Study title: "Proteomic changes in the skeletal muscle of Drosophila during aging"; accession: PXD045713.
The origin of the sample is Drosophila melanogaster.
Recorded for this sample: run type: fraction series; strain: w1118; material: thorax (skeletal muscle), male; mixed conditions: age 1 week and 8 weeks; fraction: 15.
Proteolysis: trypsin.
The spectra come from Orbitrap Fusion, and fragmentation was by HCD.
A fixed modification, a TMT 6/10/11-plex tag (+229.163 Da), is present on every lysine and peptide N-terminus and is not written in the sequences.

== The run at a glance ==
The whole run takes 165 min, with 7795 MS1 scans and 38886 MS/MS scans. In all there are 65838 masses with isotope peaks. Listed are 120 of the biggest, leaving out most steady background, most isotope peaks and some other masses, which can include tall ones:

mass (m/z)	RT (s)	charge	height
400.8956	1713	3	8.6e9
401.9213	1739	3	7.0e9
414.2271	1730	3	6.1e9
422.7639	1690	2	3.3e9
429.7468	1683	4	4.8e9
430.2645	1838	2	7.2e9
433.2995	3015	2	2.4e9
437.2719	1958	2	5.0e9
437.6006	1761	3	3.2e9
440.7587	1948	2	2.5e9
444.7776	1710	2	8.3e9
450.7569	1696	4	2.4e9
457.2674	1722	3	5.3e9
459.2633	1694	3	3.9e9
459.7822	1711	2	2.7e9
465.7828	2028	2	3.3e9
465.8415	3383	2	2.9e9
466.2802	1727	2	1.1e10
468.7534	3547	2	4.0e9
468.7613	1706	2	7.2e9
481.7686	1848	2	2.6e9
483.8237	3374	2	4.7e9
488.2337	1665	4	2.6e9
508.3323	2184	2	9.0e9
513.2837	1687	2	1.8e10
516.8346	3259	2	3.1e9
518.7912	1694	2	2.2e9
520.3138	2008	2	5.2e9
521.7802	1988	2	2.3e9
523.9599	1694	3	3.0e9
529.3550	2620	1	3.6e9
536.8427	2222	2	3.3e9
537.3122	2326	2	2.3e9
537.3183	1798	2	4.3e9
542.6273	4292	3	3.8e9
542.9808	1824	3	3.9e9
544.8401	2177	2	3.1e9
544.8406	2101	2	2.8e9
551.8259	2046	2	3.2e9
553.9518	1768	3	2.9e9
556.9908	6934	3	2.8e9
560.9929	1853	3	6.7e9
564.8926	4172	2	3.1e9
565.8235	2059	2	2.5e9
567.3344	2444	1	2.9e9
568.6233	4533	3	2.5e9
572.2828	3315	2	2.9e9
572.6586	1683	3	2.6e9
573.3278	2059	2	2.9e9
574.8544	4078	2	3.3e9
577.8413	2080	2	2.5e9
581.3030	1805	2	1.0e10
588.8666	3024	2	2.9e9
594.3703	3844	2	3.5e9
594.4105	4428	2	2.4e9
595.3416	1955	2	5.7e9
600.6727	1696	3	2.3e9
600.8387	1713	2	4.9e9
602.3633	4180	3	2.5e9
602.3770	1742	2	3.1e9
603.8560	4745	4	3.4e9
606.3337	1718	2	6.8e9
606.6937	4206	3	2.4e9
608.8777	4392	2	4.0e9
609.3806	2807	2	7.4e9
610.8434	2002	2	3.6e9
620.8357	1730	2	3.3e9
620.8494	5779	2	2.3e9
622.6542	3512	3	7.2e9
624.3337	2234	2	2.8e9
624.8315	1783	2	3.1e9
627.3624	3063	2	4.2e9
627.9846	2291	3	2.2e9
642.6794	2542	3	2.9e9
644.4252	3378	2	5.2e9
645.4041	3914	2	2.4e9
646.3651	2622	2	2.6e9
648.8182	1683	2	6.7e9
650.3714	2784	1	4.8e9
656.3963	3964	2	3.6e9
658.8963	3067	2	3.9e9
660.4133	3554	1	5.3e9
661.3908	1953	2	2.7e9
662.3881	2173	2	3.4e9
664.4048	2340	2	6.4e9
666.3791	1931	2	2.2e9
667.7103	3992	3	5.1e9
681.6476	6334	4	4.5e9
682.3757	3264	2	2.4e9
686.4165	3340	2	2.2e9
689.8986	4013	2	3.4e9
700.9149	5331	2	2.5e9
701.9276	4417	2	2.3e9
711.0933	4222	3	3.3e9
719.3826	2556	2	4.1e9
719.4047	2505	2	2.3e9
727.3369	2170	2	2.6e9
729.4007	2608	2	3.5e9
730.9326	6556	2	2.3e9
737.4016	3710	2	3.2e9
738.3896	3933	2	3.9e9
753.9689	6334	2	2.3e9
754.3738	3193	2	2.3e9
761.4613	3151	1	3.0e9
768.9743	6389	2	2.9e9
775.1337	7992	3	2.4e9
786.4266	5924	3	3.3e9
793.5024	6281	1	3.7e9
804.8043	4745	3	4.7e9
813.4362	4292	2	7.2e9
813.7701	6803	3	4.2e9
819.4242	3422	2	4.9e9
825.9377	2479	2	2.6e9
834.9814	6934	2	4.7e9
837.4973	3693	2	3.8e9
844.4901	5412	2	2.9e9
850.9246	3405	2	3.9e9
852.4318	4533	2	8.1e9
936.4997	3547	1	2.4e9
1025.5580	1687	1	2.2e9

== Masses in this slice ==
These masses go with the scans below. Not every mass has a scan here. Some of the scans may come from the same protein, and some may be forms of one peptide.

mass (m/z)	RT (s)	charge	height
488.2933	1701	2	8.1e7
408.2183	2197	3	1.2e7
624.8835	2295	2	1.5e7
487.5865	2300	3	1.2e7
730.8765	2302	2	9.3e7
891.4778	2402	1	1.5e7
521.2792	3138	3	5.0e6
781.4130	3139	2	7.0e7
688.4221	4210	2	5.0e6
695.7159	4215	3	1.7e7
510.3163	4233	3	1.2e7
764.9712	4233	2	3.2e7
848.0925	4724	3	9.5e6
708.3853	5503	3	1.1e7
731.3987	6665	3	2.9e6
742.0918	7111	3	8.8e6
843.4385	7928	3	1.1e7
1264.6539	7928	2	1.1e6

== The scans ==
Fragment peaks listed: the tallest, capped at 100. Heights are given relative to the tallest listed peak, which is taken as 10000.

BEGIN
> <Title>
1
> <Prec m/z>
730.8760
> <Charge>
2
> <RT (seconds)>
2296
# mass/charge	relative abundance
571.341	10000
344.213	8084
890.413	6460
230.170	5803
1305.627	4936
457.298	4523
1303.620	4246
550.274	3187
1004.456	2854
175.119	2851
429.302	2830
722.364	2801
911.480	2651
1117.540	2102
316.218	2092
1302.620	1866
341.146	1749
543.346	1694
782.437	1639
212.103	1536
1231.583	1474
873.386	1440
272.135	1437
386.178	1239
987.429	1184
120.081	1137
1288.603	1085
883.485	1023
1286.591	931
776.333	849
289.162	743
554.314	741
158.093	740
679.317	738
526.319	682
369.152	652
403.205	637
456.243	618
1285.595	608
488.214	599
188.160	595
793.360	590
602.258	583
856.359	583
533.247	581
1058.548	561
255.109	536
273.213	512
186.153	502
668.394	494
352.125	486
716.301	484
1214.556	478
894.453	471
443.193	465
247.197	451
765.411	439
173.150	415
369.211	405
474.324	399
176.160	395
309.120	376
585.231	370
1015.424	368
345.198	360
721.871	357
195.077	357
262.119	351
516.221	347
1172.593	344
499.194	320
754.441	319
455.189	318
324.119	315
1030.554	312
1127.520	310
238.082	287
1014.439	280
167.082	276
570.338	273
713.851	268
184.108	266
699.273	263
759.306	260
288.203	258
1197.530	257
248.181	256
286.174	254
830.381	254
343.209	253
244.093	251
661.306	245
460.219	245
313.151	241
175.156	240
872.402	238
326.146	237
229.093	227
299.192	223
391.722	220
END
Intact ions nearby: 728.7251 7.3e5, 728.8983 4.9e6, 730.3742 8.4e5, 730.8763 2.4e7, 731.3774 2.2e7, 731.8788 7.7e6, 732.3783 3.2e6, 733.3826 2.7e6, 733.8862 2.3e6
Fragment assignments:
y1 175.119
y2 289.162
y3 403.205
y4 550.274
y5 679.317
y6 793.360
y7 890.413
y8 1004.456
y9 1117.540
b1 344.213
b2 457.298
b3 571.341
b4 668.394
b5 782.437
b6 911.480
b7 1058.548
b8 1172.593
y1-NH3 158.093
y2-NH3 272.135
y3-NH3 386.178
y4-NH3 533.247
y5-H2O 661.306
y6-NH3 776.333
y7-H2O 872.402
y7-NH3 873.386
y8-NH3 987.429
b3-NH3 554.314
b5-NH3 765.411
b6-NH3 894.453
a1 316.218
a2 429.302
a3 543.346
a5 754.441
a6 883.485
a7 1030.554
p-H2O++ 721.871
p-NH3++ 722.364
int NP-CO 184.108
int NP 212.103
int NN 229.093
int NE 244.093
int FN 262.119
int NPN 326.146
int PNE 341.146
int NPNE 455.189
int PNEF 488.214
int PNEFN 602.258
int PNEFNN 716.301
imm. F 120.081
whole tag 230.170
ID: NLNPNEFNNR (0.99)
Protein: RE55542p (yellow-e, Q9VFV1)

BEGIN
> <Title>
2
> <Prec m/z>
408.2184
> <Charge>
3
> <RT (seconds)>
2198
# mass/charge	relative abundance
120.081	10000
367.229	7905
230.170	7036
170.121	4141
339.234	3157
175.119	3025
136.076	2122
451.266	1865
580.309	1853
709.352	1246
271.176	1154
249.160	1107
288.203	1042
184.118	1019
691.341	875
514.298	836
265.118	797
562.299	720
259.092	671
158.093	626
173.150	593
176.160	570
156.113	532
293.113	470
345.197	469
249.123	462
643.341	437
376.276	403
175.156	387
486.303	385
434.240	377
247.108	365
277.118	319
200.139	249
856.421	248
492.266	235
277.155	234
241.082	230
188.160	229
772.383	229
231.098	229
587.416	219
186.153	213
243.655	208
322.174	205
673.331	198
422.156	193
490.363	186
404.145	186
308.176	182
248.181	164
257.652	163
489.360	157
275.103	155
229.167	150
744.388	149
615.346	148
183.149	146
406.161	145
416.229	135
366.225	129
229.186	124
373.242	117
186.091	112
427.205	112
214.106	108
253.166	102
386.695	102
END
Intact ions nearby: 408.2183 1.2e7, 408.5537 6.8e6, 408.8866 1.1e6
Fragment assignments:
y1 175.119
y2 288.203
y3 451.266
y4 580.309
y5 709.352
y6 856.421
b1 367.229
b1++ 184.118
b2 514.298
b2++ 257.652
b3 643.341
b3++ 322.174
b4 772.383
b4++ 386.695
y1-NH3 158.093
y2-NH3 271.176
y3-NH3 434.240
y4-H2O 562.299
y5-H2O 691.341
a1 339.234
a2 486.303
a3 615.346
a4 744.388
int EE-CO 231.098
int EE-H2O 241.082
int FE-CO 249.123
int YI-CO 249.160
int EE 259.092
int EY-CO 265.118
int EY-H2O 275.103
int FE 277.118
int YI 277.155
int EY 293.113
int EEY-H2O 404.145
int FEE 406.161
int EEY 422.156
imm. F 120.081
imm. Y 136.076
whole tag 230.170
ID: HFEEYIR (0.99)
Protein: Fatty acid synthase (FASN3, Q7PLB8)

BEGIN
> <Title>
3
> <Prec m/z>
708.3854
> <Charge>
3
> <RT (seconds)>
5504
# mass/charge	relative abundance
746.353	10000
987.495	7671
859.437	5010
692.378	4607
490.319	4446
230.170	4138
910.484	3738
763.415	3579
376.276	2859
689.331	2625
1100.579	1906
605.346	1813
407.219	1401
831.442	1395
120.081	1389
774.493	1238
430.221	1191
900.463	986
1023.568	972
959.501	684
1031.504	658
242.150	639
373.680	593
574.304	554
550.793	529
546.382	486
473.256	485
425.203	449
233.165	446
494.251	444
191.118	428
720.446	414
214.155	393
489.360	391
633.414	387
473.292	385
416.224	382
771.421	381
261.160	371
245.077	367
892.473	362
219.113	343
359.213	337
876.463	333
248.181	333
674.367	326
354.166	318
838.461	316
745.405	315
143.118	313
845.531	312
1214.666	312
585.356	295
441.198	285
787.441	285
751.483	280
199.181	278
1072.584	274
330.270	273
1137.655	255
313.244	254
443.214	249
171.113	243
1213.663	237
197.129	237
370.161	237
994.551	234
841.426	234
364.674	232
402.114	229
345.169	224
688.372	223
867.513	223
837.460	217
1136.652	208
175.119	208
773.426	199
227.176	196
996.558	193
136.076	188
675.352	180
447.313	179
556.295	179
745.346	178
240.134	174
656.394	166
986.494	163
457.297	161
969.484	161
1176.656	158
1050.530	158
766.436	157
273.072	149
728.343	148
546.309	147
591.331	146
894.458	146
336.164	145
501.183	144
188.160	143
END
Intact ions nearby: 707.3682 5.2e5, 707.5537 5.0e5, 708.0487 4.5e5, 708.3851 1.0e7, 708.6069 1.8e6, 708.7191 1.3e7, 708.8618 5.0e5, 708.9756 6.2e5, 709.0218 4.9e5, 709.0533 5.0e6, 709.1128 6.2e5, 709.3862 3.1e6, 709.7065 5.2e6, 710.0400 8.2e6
Fragment assignments:
y1 376.276
y2 490.319
y3 605.346
y4 692.378
y5 763.415
y6 910.484
y7 1023.568
y8 1136.652
b1 359.213
b2 473.256
b3 574.304
b4 689.331
b5 746.353
b6 859.437
b7 987.495
b8 1100.579
b9 1213.663
y2-NH3 473.292
y4-H2O 674.367
y4-NH3 675.352
y5-H2O 745.405
y6-H2O 892.473
b3-H2O 556.295
b5-H2O 728.343
b6-H2O 841.426
b7-H2O 969.484
a3 546.309
a6 831.442
a7 959.501
a8 1072.584
int GI-CO 143.118
int GI 171.113
int FA-CO 191.118
int II-CO 199.181
int IQ-CO 214.155
int FA 219.113
int II 227.176
int IF-CO 233.165
int IQ 242.150
int IF 261.160
imm. F 120.081
whole tag 230.170
y8 13C 1137.655
b9 13C 1214.666
ID: ENTDGIQIIFASDNK (0.99)
Protein: Fatty acid synthase (FASN3, Q7PLB8)

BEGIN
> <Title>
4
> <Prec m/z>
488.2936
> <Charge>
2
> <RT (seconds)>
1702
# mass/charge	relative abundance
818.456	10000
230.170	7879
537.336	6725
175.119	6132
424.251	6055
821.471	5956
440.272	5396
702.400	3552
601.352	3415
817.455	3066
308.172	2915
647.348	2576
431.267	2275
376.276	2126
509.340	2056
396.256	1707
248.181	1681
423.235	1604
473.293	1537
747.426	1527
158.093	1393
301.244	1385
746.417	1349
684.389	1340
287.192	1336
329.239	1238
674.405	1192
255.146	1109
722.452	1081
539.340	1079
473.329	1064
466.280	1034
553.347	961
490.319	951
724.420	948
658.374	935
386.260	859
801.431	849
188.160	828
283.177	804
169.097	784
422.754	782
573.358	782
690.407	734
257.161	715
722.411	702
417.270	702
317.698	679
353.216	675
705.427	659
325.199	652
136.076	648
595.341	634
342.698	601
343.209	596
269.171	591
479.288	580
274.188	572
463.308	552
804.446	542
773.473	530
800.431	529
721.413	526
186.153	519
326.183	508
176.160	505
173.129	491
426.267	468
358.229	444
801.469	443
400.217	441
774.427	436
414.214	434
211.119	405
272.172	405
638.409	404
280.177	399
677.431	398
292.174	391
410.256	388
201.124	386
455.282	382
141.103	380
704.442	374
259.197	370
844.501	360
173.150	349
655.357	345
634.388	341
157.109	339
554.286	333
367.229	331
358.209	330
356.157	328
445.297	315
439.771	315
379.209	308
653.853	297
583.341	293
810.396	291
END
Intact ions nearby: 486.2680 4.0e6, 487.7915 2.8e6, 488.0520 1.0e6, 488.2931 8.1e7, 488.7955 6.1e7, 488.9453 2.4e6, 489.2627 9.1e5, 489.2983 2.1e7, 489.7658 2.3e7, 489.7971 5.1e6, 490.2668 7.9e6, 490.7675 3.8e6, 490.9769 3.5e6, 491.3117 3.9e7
Fragment assignments:
y1 175.119
y2 274.188
y6 647.348
b1 329.239
b2 386.260
b3 473.293
b4 601.352
b5 702.400
b6 801.469
y1-H2O 157.109
y1-NH3 158.093
y2-NH3 257.161
y3-NH3 358.209
b3-H2O 455.282
b4-H2O 583.341
b5-H2O 684.389
a1 301.244
a3 445.297
a4 573.358
a5 674.405
a6 773.473
p-H2O++ 479.288
whole tag 230.170
ID: VGSQTVR (0.99)
Protein: GEO07745p1 (BcDNA:RE41194, Q9VWT7)

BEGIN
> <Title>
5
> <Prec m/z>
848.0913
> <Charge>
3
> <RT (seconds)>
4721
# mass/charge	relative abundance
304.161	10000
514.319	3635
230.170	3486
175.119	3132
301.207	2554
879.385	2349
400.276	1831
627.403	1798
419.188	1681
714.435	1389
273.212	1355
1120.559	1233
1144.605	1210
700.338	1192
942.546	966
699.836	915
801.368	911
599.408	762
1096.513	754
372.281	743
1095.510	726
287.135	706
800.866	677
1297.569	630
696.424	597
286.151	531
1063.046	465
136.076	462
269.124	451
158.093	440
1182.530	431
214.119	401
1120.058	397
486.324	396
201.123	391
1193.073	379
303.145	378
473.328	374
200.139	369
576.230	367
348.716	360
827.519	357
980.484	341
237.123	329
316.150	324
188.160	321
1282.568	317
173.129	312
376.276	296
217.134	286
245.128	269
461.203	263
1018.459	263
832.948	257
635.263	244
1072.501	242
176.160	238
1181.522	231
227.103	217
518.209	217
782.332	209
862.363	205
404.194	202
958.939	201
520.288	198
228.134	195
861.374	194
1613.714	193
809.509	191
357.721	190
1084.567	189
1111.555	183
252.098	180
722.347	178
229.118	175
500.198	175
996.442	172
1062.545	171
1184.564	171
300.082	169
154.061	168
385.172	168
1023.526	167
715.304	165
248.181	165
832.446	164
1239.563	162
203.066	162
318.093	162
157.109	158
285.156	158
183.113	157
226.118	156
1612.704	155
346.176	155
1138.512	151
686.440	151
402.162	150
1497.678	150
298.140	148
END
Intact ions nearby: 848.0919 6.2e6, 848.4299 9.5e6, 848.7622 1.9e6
Fragment assignments:
y1 175.119
y2 304.161
y3 419.188
y5 635.263
y6 782.332
y7 879.385
y11++ 699.836
y13++ 800.866
b1 301.207
b2 400.276
b3 514.319
b4 627.403
b5 714.435
b6 827.519
b7 942.546
b9 1144.605
b13++ 832.446
b17++ 1062.545
b18++ 1120.058
y1-H2O 157.109
y1-NH3 158.093
y2-H2O 286.151
y2-NH3 287.135
y3-NH3 402.162
y7-H2O 861.374
y7-NH3 862.363
y8-NH3 1018.459
y9-NH3 1181.522
y10-NH3 1282.568
b5-H2O 696.424
b6-H2O 809.509
b18-NH3++ 1111.555
a1 273.212
a2 372.281
a3 486.324
a4 599.408
a5 686.440
int IS-CO 173.129
int IS-H2O 183.113
int NI-CO 200.139
int IS 201.123
int DS 203.066
int VN 214.119
int PF-CO 217.134
int NI 228.134
int LD 229.118
int PF 245.128
int SLD-H2O 298.140
int DSD-H2O 300.082
int SLD 316.150
int DSD 318.093
int PFT 346.176
int PFTD 461.203
int VTYR 520.288
int PFTDD 576.230
imm. Y 136.076
whole tag 230.170
y11++ 13C 700.338
y13++ 13C 801.368
b13++ 13C 832.948
ID: AVNISLDSDVTYRPFTDDER (0.99)
Protein: Protein argonaute-2 (AGO2, Q9VUQ5)

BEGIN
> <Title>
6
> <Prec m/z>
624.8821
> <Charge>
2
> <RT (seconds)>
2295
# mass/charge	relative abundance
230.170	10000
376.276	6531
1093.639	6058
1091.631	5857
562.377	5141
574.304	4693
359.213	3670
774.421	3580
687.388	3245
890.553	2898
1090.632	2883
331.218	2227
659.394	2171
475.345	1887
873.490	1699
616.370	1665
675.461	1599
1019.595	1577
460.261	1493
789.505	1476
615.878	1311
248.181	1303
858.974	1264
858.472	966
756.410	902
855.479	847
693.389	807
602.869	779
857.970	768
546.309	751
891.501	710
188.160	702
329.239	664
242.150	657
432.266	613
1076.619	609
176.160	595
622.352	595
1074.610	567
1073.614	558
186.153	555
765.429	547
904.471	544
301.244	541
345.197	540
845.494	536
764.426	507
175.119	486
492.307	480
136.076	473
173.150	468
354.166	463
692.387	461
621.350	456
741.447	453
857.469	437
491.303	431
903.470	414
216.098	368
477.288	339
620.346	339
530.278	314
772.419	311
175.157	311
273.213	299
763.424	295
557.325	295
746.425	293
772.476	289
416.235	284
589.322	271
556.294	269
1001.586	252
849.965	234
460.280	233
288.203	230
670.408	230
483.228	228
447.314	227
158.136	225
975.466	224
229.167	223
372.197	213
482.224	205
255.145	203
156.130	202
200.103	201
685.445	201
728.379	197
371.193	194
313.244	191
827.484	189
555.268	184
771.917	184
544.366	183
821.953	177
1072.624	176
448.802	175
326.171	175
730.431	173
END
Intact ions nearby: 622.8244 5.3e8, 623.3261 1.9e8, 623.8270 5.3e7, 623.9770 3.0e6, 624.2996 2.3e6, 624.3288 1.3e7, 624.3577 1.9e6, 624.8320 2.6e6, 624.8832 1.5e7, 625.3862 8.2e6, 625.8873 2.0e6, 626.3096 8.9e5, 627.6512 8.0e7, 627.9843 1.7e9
Fragment assignments:
y1 376.276
y2 475.345
y3 562.377
y4 675.461
y5 789.505
y6 890.553
b1 359.213
b2 460.261
b3 574.304
b4 687.388
b5 774.421
b6 873.490
y3-H2O 544.366
y5-NH3 772.476
b3-H2O 556.294
b5-H2O 756.410
b6-H2O 855.479
a1 331.218
a2 432.266
a3 546.309
a4 659.394
a5 746.425
a6 845.494
p-H2O++ 615.878
p-NH3++ 616.370
int TN 216.098
whole tag 230.170
ID: ETNISVK (0.99)
Protein: Ribonucleoprotein RB97D (Rb97D, Q02926)

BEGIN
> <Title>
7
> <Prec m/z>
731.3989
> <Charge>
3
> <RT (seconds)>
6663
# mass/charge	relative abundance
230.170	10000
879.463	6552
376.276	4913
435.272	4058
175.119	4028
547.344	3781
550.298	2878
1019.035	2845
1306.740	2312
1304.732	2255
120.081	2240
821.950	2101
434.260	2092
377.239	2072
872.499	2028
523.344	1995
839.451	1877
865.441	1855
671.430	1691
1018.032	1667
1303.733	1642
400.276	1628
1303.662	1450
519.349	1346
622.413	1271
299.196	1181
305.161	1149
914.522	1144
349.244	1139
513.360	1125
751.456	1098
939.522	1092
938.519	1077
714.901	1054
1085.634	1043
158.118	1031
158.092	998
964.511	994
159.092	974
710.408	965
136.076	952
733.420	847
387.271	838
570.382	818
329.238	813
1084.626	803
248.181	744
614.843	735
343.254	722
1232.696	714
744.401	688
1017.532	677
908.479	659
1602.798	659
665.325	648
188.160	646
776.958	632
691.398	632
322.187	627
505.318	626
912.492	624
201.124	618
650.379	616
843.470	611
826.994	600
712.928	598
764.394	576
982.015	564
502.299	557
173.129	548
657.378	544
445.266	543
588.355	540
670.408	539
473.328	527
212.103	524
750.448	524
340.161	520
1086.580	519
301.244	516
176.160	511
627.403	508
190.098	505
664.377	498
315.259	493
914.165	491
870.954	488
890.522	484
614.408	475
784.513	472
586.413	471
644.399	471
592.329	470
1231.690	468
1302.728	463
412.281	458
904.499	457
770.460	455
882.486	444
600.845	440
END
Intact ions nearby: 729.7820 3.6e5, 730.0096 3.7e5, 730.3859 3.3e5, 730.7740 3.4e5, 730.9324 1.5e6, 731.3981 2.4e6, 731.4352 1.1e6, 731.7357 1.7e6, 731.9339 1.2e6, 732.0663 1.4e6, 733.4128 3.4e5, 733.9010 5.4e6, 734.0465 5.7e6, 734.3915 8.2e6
Fragment assignments:
y1 175.119
y2 322.187
y3 435.272
y4 550.298
y5 665.325
y6 764.394
y7 865.441
y8 964.511
y11 1303.662
y15++ 908.479
b1 377.239
b2 434.260
b3 547.344
b4 733.420
b5++ 445.266
b8++ 614.843
b9++ 664.377
b10++ 714.901
b12++ 821.950
b13++ 879.463
y1-NH3 158.092
y2-NH3 305.161
b5-NH3 872.499
b13-NH3++ 870.954
a1 349.244
a3 519.349
int PNQ 340.161
imm. F 120.081
imm. W 159.092
whole tag 230.170
ID: FGLWRPNQVTVDDIFR (0.99)
Protein: SD01558p (mcw, Q8T9G7)

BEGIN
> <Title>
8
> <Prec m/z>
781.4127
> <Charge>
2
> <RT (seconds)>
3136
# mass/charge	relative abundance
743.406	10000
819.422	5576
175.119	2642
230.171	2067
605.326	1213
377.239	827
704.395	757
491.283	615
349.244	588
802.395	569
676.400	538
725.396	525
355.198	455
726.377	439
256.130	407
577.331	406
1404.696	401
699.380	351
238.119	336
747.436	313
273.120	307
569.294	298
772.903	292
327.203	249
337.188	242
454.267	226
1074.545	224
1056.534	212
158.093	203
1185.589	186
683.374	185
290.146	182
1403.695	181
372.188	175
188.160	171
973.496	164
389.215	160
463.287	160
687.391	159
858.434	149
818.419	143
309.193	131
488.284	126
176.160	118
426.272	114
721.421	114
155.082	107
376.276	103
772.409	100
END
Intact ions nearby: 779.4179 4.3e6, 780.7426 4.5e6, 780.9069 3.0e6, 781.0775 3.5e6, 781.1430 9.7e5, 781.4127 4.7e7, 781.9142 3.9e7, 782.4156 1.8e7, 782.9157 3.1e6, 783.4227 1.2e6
Fragment assignments:
y1 175.119
y2 290.146
y3 389.215
y4 488.284
y7 743.406
y8 858.434
y11 1185.589
b1 377.239
b2 491.283
b3 605.326
b4 704.395
b5 819.422
b7 973.496
b8 1074.545
y1-NH3 158.093
y2-NH3 273.120
y3-NH3 372.188
y7-H2O 725.396
y7-NH3 726.377
b5-NH3 802.395
b8-H2O 1056.534
a1 349.244
a2 463.287
a3 577.331
a4 676.400
p-H2O++ 772.409
p-NH3++ 772.903
int PG 155.082
int PGT-H2O 238.119
int PGT 256.130
int PGTV 355.198
int PGTVV 454.267
int PGTVVD 569.294
whole tag 230.171
ID: FNNVDPGTVVDR (0.99)
Protein: Protein argonaute-2 (AGO2, Q9VUQ5)

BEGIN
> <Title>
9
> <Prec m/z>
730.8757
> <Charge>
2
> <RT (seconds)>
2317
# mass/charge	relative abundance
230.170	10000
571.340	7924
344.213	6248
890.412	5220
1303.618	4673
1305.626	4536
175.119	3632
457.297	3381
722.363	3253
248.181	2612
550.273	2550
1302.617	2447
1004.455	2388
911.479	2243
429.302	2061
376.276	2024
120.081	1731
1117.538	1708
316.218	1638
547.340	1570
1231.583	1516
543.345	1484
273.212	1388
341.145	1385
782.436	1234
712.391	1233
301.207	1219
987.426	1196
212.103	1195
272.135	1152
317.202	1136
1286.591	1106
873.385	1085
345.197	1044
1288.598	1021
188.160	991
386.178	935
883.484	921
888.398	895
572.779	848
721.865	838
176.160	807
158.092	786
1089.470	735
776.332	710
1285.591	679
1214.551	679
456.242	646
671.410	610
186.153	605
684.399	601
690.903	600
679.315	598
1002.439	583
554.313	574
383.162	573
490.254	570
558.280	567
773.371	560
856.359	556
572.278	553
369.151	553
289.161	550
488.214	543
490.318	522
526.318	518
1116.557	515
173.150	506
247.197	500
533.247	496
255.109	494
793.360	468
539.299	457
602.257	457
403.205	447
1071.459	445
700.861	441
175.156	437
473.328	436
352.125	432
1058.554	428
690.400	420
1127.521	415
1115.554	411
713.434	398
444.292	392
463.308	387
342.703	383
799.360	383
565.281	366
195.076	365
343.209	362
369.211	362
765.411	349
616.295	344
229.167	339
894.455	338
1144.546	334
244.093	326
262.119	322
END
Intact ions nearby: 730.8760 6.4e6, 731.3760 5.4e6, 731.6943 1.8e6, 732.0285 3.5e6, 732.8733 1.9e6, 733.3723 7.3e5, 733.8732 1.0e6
The same precursor as scan 1 and at about the same time. Shared peaks include scan 1's y2, y3, y4, y5, y6, y7, y8 and y9.
Fragment assignments:
y1 175.119
y2 289.161
y3 403.205
y4 550.273
y5 679.315
y6 793.360
y7 890.412
y8 1004.455
y9 1117.538
b1 344.213
b2 457.297
b3 571.340
b5 782.436
b6 911.479
b7 1058.554
y1-NH3 158.092
y2-NH3 272.135
y3-NH3 386.178
y4-NH3 533.247
y6-NH3 776.332
y7-NH3 873.385
y8-NH3 987.426
b3-NH3 554.313
b5-NH3 765.411
b6-NH3 894.455
a1 316.218
a2 429.302
a3 543.345
a6 883.484
p-H2O++ 721.865
p-NH3++ 722.363
int NP 212.103
int NE 244.093
int FN 262.119
int PNE 341.145
int PNEF 488.214
int PNEFN 602.257
imm. F 120.081
whole tag 230.170
ID: NLNPNEFNNR (0.99)
Protein: RE55542p (yellow-e, Q9VFV1)

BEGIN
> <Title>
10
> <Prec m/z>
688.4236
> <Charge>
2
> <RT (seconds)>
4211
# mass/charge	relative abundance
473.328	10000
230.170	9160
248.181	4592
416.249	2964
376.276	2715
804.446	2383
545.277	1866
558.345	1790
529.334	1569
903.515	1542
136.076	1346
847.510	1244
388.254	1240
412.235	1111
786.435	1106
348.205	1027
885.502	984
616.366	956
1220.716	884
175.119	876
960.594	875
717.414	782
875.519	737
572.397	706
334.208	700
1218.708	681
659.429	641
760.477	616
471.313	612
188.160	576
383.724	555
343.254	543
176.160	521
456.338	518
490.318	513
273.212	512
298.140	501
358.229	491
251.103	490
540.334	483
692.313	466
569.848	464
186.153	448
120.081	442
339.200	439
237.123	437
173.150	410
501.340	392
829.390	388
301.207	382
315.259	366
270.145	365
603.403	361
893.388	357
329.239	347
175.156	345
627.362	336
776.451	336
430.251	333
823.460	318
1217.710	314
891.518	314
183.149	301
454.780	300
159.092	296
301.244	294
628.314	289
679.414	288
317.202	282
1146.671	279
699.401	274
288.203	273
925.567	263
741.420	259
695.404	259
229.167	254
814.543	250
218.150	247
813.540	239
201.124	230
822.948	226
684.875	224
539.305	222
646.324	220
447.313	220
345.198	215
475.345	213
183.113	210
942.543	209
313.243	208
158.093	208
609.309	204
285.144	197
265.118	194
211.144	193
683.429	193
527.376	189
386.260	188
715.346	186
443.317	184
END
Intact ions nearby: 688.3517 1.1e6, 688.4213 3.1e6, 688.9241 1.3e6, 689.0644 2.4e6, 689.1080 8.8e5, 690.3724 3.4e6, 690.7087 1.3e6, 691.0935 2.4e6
Fragment assignments:
y1 376.276
y2 473.328
y3 572.397
y4 659.429
y5 760.477
y6 847.510
y7 960.594
b1 416.249
b2 529.334
b3 616.366
b4 717.414
b5 804.446
b6 903.515
b4-H2O 699.401
b5-H2O 786.435
b6-H2O 885.502
a1 388.254
a2 501.340
a5 776.451
a6 875.519
p-H2O++ 679.414
int LS-H2O 183.113
int LS 201.124
imm. W 159.092
whole tag 230.170
ID: WLSTSVPK (0.99)
Protein: Fatty acid synthase (FASN3, Q7PLB8)

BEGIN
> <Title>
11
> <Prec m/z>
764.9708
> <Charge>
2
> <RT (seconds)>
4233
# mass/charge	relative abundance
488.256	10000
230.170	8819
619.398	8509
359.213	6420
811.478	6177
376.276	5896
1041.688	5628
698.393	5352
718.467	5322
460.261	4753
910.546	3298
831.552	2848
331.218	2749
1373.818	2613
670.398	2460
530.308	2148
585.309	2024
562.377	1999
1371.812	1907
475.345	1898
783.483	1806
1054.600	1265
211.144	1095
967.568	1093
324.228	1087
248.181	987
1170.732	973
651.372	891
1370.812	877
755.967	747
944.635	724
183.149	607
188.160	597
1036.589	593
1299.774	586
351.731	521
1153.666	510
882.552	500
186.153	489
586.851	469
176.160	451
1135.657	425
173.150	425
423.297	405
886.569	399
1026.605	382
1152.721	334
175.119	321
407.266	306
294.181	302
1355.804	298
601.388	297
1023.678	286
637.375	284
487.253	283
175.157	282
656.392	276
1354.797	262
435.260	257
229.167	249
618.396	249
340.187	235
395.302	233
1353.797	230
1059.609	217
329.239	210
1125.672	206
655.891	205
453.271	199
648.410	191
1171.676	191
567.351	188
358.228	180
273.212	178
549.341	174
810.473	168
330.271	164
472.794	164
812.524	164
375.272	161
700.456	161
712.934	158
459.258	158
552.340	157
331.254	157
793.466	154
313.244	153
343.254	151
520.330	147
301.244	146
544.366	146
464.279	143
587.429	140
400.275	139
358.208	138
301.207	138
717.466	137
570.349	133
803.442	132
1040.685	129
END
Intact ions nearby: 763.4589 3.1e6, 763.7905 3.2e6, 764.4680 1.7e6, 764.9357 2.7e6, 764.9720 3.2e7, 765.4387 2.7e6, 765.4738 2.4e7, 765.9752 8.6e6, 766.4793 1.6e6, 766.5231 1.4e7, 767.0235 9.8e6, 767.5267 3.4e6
Fragment assignments:
y1 376.276
y2 475.345
y3 562.377
y4 619.398
y5 718.467
y6 831.552
y7 944.635
y8 1041.688
y9 1170.732
b1 359.213
b2 488.256
b3 585.309
b4 698.393
b5 811.478
b6 910.546
b7 967.568
b8 1054.600
b9 1153.666
y3-H2O 544.366
y4-H2O 601.388
y5-H2O 700.456
y8-H2O 1023.678
y9-H2O 1152.721
b5-H2O 793.466
b8-H2O 1036.589
b9-H2O 1135.657
a1 331.218
a2 460.261
a4 670.398
a5 783.483
a6 882.552
a8 1026.605
a9 1125.672
p-H2O++ 755.967
int PL-CO 183.149
int PL 211.144
int PLL 324.228
int EPL 340.187
int PLLV 423.297
int EPLL 453.271
int PLLVGS 567.351
whole tag 230.170
ID: EEPLLVGSVK (0.99)
Protein: Fatty acid synthase (FASN3, Q7PLB8)

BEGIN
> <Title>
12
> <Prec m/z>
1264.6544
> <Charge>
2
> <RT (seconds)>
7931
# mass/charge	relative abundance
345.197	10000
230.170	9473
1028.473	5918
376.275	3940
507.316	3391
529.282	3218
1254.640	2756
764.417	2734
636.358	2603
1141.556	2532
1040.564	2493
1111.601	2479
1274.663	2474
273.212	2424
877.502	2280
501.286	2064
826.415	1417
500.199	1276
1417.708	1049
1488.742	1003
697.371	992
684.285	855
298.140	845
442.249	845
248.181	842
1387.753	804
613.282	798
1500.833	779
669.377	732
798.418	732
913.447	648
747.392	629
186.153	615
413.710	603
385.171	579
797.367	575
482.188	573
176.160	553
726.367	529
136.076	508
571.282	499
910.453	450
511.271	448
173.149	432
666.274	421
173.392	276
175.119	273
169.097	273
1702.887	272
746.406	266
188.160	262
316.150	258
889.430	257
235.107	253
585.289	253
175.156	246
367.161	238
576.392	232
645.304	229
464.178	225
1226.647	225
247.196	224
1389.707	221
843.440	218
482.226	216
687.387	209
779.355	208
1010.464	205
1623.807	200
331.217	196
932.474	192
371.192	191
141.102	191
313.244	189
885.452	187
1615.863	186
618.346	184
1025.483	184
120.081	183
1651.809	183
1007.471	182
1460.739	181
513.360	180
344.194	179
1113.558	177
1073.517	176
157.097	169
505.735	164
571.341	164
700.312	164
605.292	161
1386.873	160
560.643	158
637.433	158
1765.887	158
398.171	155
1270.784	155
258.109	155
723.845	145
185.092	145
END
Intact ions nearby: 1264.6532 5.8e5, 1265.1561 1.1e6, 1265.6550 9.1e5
Fragment assignments:
y1 376.275
y2 507.316
y3 636.358
y4 764.417
y5 877.502
y6 1040.564
y7 1111.601
y8 1274.663
y9 1387.753
y10 1500.833
y11 1615.863
y12 1702.887
b1 345.197
b2 442.249
b3 529.282
b5 697.371
b6 826.415
b7 913.447
b8 1028.473
b9 1141.556
b10 1254.640
b11 1417.708
b12 1488.742
b13 1651.809
y3-H2O 618.346
y4-H2O 746.406
y4-NH3 747.392
y12-NH3++ 843.440
b3-H2O 511.271
b8-H2O 1010.464
a3 501.286
a5 669.377
a6 798.418
a7 885.452
a9 1113.558
a10 1226.647
a11 1389.707
a12 1460.739
a13 1623.807
int PA-CO 141.102
int PS-CO 157.097
int PA 169.097
int PS 185.092
int YA 235.107
int QE 258.109
int PAE 298.140
int SDL 316.150
int LQE 371.192
int SPAE 385.171
int YAY 398.171
int PSPAE 482.226
int PAESD 500.199
int PAESDL 613.282
imm. Y 136.076
whole tag 230.170
ID: DPSPAESDLIYAYLQEMK (0.99)
Protein: Probable cytochrome P450 305a1 (Cyp305a1, Q9VW43)

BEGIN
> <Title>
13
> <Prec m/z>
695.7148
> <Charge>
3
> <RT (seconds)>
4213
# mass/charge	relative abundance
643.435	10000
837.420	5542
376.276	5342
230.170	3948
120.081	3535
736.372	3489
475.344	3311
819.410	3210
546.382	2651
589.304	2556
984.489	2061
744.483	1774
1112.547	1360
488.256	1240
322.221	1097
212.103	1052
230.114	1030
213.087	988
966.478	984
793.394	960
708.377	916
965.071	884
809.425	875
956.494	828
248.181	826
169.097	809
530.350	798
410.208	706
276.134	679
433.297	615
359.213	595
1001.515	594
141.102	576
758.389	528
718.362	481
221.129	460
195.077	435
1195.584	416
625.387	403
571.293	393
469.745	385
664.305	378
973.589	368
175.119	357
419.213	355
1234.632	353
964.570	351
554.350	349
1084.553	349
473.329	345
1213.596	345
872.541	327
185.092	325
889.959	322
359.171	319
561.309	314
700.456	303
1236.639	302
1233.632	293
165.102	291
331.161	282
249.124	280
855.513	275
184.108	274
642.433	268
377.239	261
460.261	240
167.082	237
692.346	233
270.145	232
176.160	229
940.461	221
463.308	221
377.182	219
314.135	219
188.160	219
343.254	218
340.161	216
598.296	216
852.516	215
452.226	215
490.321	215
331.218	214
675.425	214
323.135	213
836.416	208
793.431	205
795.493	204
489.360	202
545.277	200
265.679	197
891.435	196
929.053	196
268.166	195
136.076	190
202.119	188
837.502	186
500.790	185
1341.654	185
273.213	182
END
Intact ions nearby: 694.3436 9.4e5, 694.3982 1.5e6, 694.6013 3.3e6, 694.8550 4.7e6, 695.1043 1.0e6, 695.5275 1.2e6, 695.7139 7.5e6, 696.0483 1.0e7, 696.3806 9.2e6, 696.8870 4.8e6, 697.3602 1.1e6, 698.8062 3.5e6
Fragment assignments:
y1 376.276
y2 475.344
y3 546.382
y4 643.435
y4++ 322.221
y5 744.483
y6 872.541
y7 973.589
b1 359.213
b2 488.256
b3 589.304
b4 736.372
b5 837.420
b6 984.489
b7 1112.547
b8 1213.596
b9 1341.654
y6-NH3 855.513
b3-H2O 571.293
b4-H2O 718.362
b5-H2O 819.410
b6-H2O 966.478
b8-H2O 1195.584
a1 331.218
a2 460.261
a3 561.309
a4 708.377
a5 809.425
a6 956.494
a7 1084.553
int PA-CO 141.102
int PA 169.097
int QT-CO 202.119
int QT-H2O 212.103
int TF-CO 221.129
int QT 230.114
int TF 249.124
int PAV 268.166
int TPA 270.145
int FQ 276.134
int TQT 331.161
int TFQ-H2O 359.171
int TFQ 377.182
imm. F 120.081
whole tag 230.170
ID: EETFTFQTQTPAVK (0.99)
Protein: Uncharacterized protein, isoform C (CG12432, M9PHU0)

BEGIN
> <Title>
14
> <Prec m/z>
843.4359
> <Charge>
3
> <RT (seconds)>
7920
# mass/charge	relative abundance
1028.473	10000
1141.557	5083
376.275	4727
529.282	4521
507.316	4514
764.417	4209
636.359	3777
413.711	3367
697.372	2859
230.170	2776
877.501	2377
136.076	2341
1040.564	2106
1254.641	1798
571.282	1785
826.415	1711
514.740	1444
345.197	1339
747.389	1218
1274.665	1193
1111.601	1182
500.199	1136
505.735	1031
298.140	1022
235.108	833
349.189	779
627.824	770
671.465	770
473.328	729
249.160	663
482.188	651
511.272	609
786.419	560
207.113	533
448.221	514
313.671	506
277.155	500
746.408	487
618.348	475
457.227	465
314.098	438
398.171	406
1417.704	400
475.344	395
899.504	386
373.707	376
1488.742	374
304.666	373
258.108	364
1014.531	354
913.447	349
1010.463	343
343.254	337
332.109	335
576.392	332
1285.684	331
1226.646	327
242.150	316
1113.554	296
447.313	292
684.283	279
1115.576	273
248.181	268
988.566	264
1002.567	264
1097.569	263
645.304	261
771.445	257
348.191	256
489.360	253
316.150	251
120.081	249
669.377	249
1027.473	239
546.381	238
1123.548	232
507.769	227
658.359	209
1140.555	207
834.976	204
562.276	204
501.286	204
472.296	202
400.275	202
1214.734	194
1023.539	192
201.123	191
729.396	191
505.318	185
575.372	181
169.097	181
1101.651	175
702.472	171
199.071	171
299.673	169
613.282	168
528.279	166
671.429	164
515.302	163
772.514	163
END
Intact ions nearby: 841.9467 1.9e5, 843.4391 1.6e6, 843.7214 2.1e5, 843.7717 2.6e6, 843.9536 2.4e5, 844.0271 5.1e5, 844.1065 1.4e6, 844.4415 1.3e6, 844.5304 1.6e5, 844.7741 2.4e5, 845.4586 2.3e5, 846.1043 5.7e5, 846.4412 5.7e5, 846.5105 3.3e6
Same neutral mass as scan 12, in a different charge state and at about the same time. The peaks in common include scan 12's y1, y2, y3, y4, y5, y6, y7 and y8.
Fragment assignments:
y1 376.275
y2 507.316
y3 636.359
y4 764.417
y5 877.501
y6 1040.564
y7 1111.601
y8 1274.665
b1 345.197
b3 529.282
b5 697.372
b6 826.415
b7 913.447
b8 1028.473
b9 1141.557
b10 1254.641
b11 1417.704
b12 1488.742
y3-H2O 618.348
y4-H2O 746.408
y4-NH3 747.389
y4-H2O++ 373.707
y6-NH3 1023.539
b3-H2O 511.272
b8-H2O 1010.463
b9-H2O 1123.548
a3 501.286
a5 669.377
a10 1226.646
int PA 169.097
int YA-CO 207.113
int YA 235.108
int LQ 242.150
int IY-CO 249.160
int QE 258.108
int IY 277.155
int PAE 298.140
int ESD-H2O 314.098
int SDL 316.150
int ESD 332.109
int IYA 348.191
int YAY 398.171
int PAESD 500.199
int PAESDL 613.282
imm. Y 136.076
whole tag 230.170
ID: DPSPAESDLIYAYLQEMK (0.99)
Protein: Probable cytochrome P450 305a1 (Cyp305a1, Q9VW43)

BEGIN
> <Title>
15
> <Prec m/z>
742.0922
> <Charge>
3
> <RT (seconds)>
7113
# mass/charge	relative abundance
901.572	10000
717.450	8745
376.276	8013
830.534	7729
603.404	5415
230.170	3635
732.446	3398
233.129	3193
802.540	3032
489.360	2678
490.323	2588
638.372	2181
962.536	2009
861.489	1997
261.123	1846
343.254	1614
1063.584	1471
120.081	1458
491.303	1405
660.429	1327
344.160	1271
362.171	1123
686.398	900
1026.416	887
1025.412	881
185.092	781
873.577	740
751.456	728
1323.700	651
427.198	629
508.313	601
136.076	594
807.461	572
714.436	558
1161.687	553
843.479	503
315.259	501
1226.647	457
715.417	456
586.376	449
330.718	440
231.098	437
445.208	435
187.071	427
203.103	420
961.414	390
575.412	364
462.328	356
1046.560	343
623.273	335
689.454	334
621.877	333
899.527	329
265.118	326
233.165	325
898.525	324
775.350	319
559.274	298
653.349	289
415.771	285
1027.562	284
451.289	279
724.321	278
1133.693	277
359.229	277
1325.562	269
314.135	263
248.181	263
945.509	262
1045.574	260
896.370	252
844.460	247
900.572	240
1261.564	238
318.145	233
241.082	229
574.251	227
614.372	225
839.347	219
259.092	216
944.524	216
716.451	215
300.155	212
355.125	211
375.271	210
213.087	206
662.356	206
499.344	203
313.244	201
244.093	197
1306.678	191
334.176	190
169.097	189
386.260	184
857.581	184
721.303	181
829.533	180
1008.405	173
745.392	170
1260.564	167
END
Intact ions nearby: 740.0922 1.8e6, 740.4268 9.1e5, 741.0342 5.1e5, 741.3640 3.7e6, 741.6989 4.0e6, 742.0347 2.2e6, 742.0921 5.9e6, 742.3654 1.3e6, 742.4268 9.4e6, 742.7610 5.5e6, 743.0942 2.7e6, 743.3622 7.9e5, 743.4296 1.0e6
Fragment assignments:
y1 376.276
y2 489.360
y4 732.446
y5 861.489
y6 962.536
y7 1063.584
y8 1226.647
y9 1323.700
y9++ 662.356
b1 343.254
b2 490.323
b3 603.404
b4 660.429
b5 717.450
b6 830.534
b7 901.572
b9 1161.687
y3-NH3 586.376
y4-H2O 714.436
y4-NH3 715.417
y5-H2O 843.479
y5-NH3 844.460
y6-H2O 944.524
y6-NH3 945.509
y7-H2O 1045.574
y7-NH3 1046.560
y9-NH3 1306.678
y9-H2O++ 653.349
a1 315.259
a2 462.328
a3 575.412
a5 689.454
a6 802.540
a7 873.577
a9 1133.693
int AP 169.097
int TT-H2O 185.092
int TT 203.103
int TE-H2O 213.087
int TE 231.098
int PY-CO 233.129
int EE-H2O 241.082
int EN 244.093
int EE 259.092
int PY 261.123
int YT 265.118
int PYT-H2O 344.160
int PYT 362.171
int PYTTEE 721.303
imm. F 120.081
imm. Y 136.076
whole tag 230.170
ID: LFIGGLAPYTTEENLK (0.99)
Protein: Ribonucleoprotein RB97D (Rb97D, Q02926)

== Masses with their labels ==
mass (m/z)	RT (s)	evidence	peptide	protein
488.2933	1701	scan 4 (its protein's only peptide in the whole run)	VGSQTVR	GEO07745p1 (Q9VWT7) (rests on one peptide)
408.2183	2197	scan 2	HFEEYIR	FASN3
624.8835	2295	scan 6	ETNISVK	Rb97D
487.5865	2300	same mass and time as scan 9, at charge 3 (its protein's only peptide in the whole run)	NLNPNEFNNR	yellow-e (rests on one peptide)
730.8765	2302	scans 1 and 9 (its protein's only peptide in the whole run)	NLNPNEFNNR	yellow-e (rests on one peptide)
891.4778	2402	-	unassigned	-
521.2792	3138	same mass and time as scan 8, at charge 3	FNNVDPGTVVDR	AGO2
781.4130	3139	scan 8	FNNVDPGTVVDR	AGO2
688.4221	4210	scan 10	WLSTSVPK	FASN3
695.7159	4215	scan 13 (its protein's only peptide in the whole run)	EETFTFQTQTPAVK	Uncharacterized protein, isoform C (M9PHU0) (rests on one peptide)
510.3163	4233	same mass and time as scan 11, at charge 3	EEPLLVGSVK	FASN3
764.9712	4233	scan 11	EEPLLVGSVK	FASN3
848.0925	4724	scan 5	AVNISLDSDVTYRPFTDDER	AGO2
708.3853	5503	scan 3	ENTDGIQIIFASDNK	FASN3
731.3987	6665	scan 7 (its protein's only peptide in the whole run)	FGLWRPNQVTVDDIFR	mcw (rests on one peptide)
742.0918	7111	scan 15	LFIGGLAPYTTEENLK	Rb97D
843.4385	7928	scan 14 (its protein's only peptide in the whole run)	DPSPAESDLIYAYLQEMK	Cyp305a1 (rests on one peptide)
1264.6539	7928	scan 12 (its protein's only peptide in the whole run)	DPSPAESDLIYAYLQEMK	Cyp305a1 (rests on one peptide)

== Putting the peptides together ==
- Scans 2, 3, 10 and 11: 4 peptides of Fatty acid synthase (FASN3, Q7PLB8). These scans cover residues 334-343, 736-743, 2070-2084 and 2380-2386 of its 2394 residues.
- Scans 5 and 8: 2 peptides of Protein argonaute-2 (AGO2, Q9VUQ5). These scans cover residues 850-869 and 1093-1104 of its 1214 residues.
- Scans 6 and 15: 2 peptides of Ribonucleoprotein RB97D (Rb97D, Q02926). These scans cover residues 34-49 and 117-123 of its 471 residues.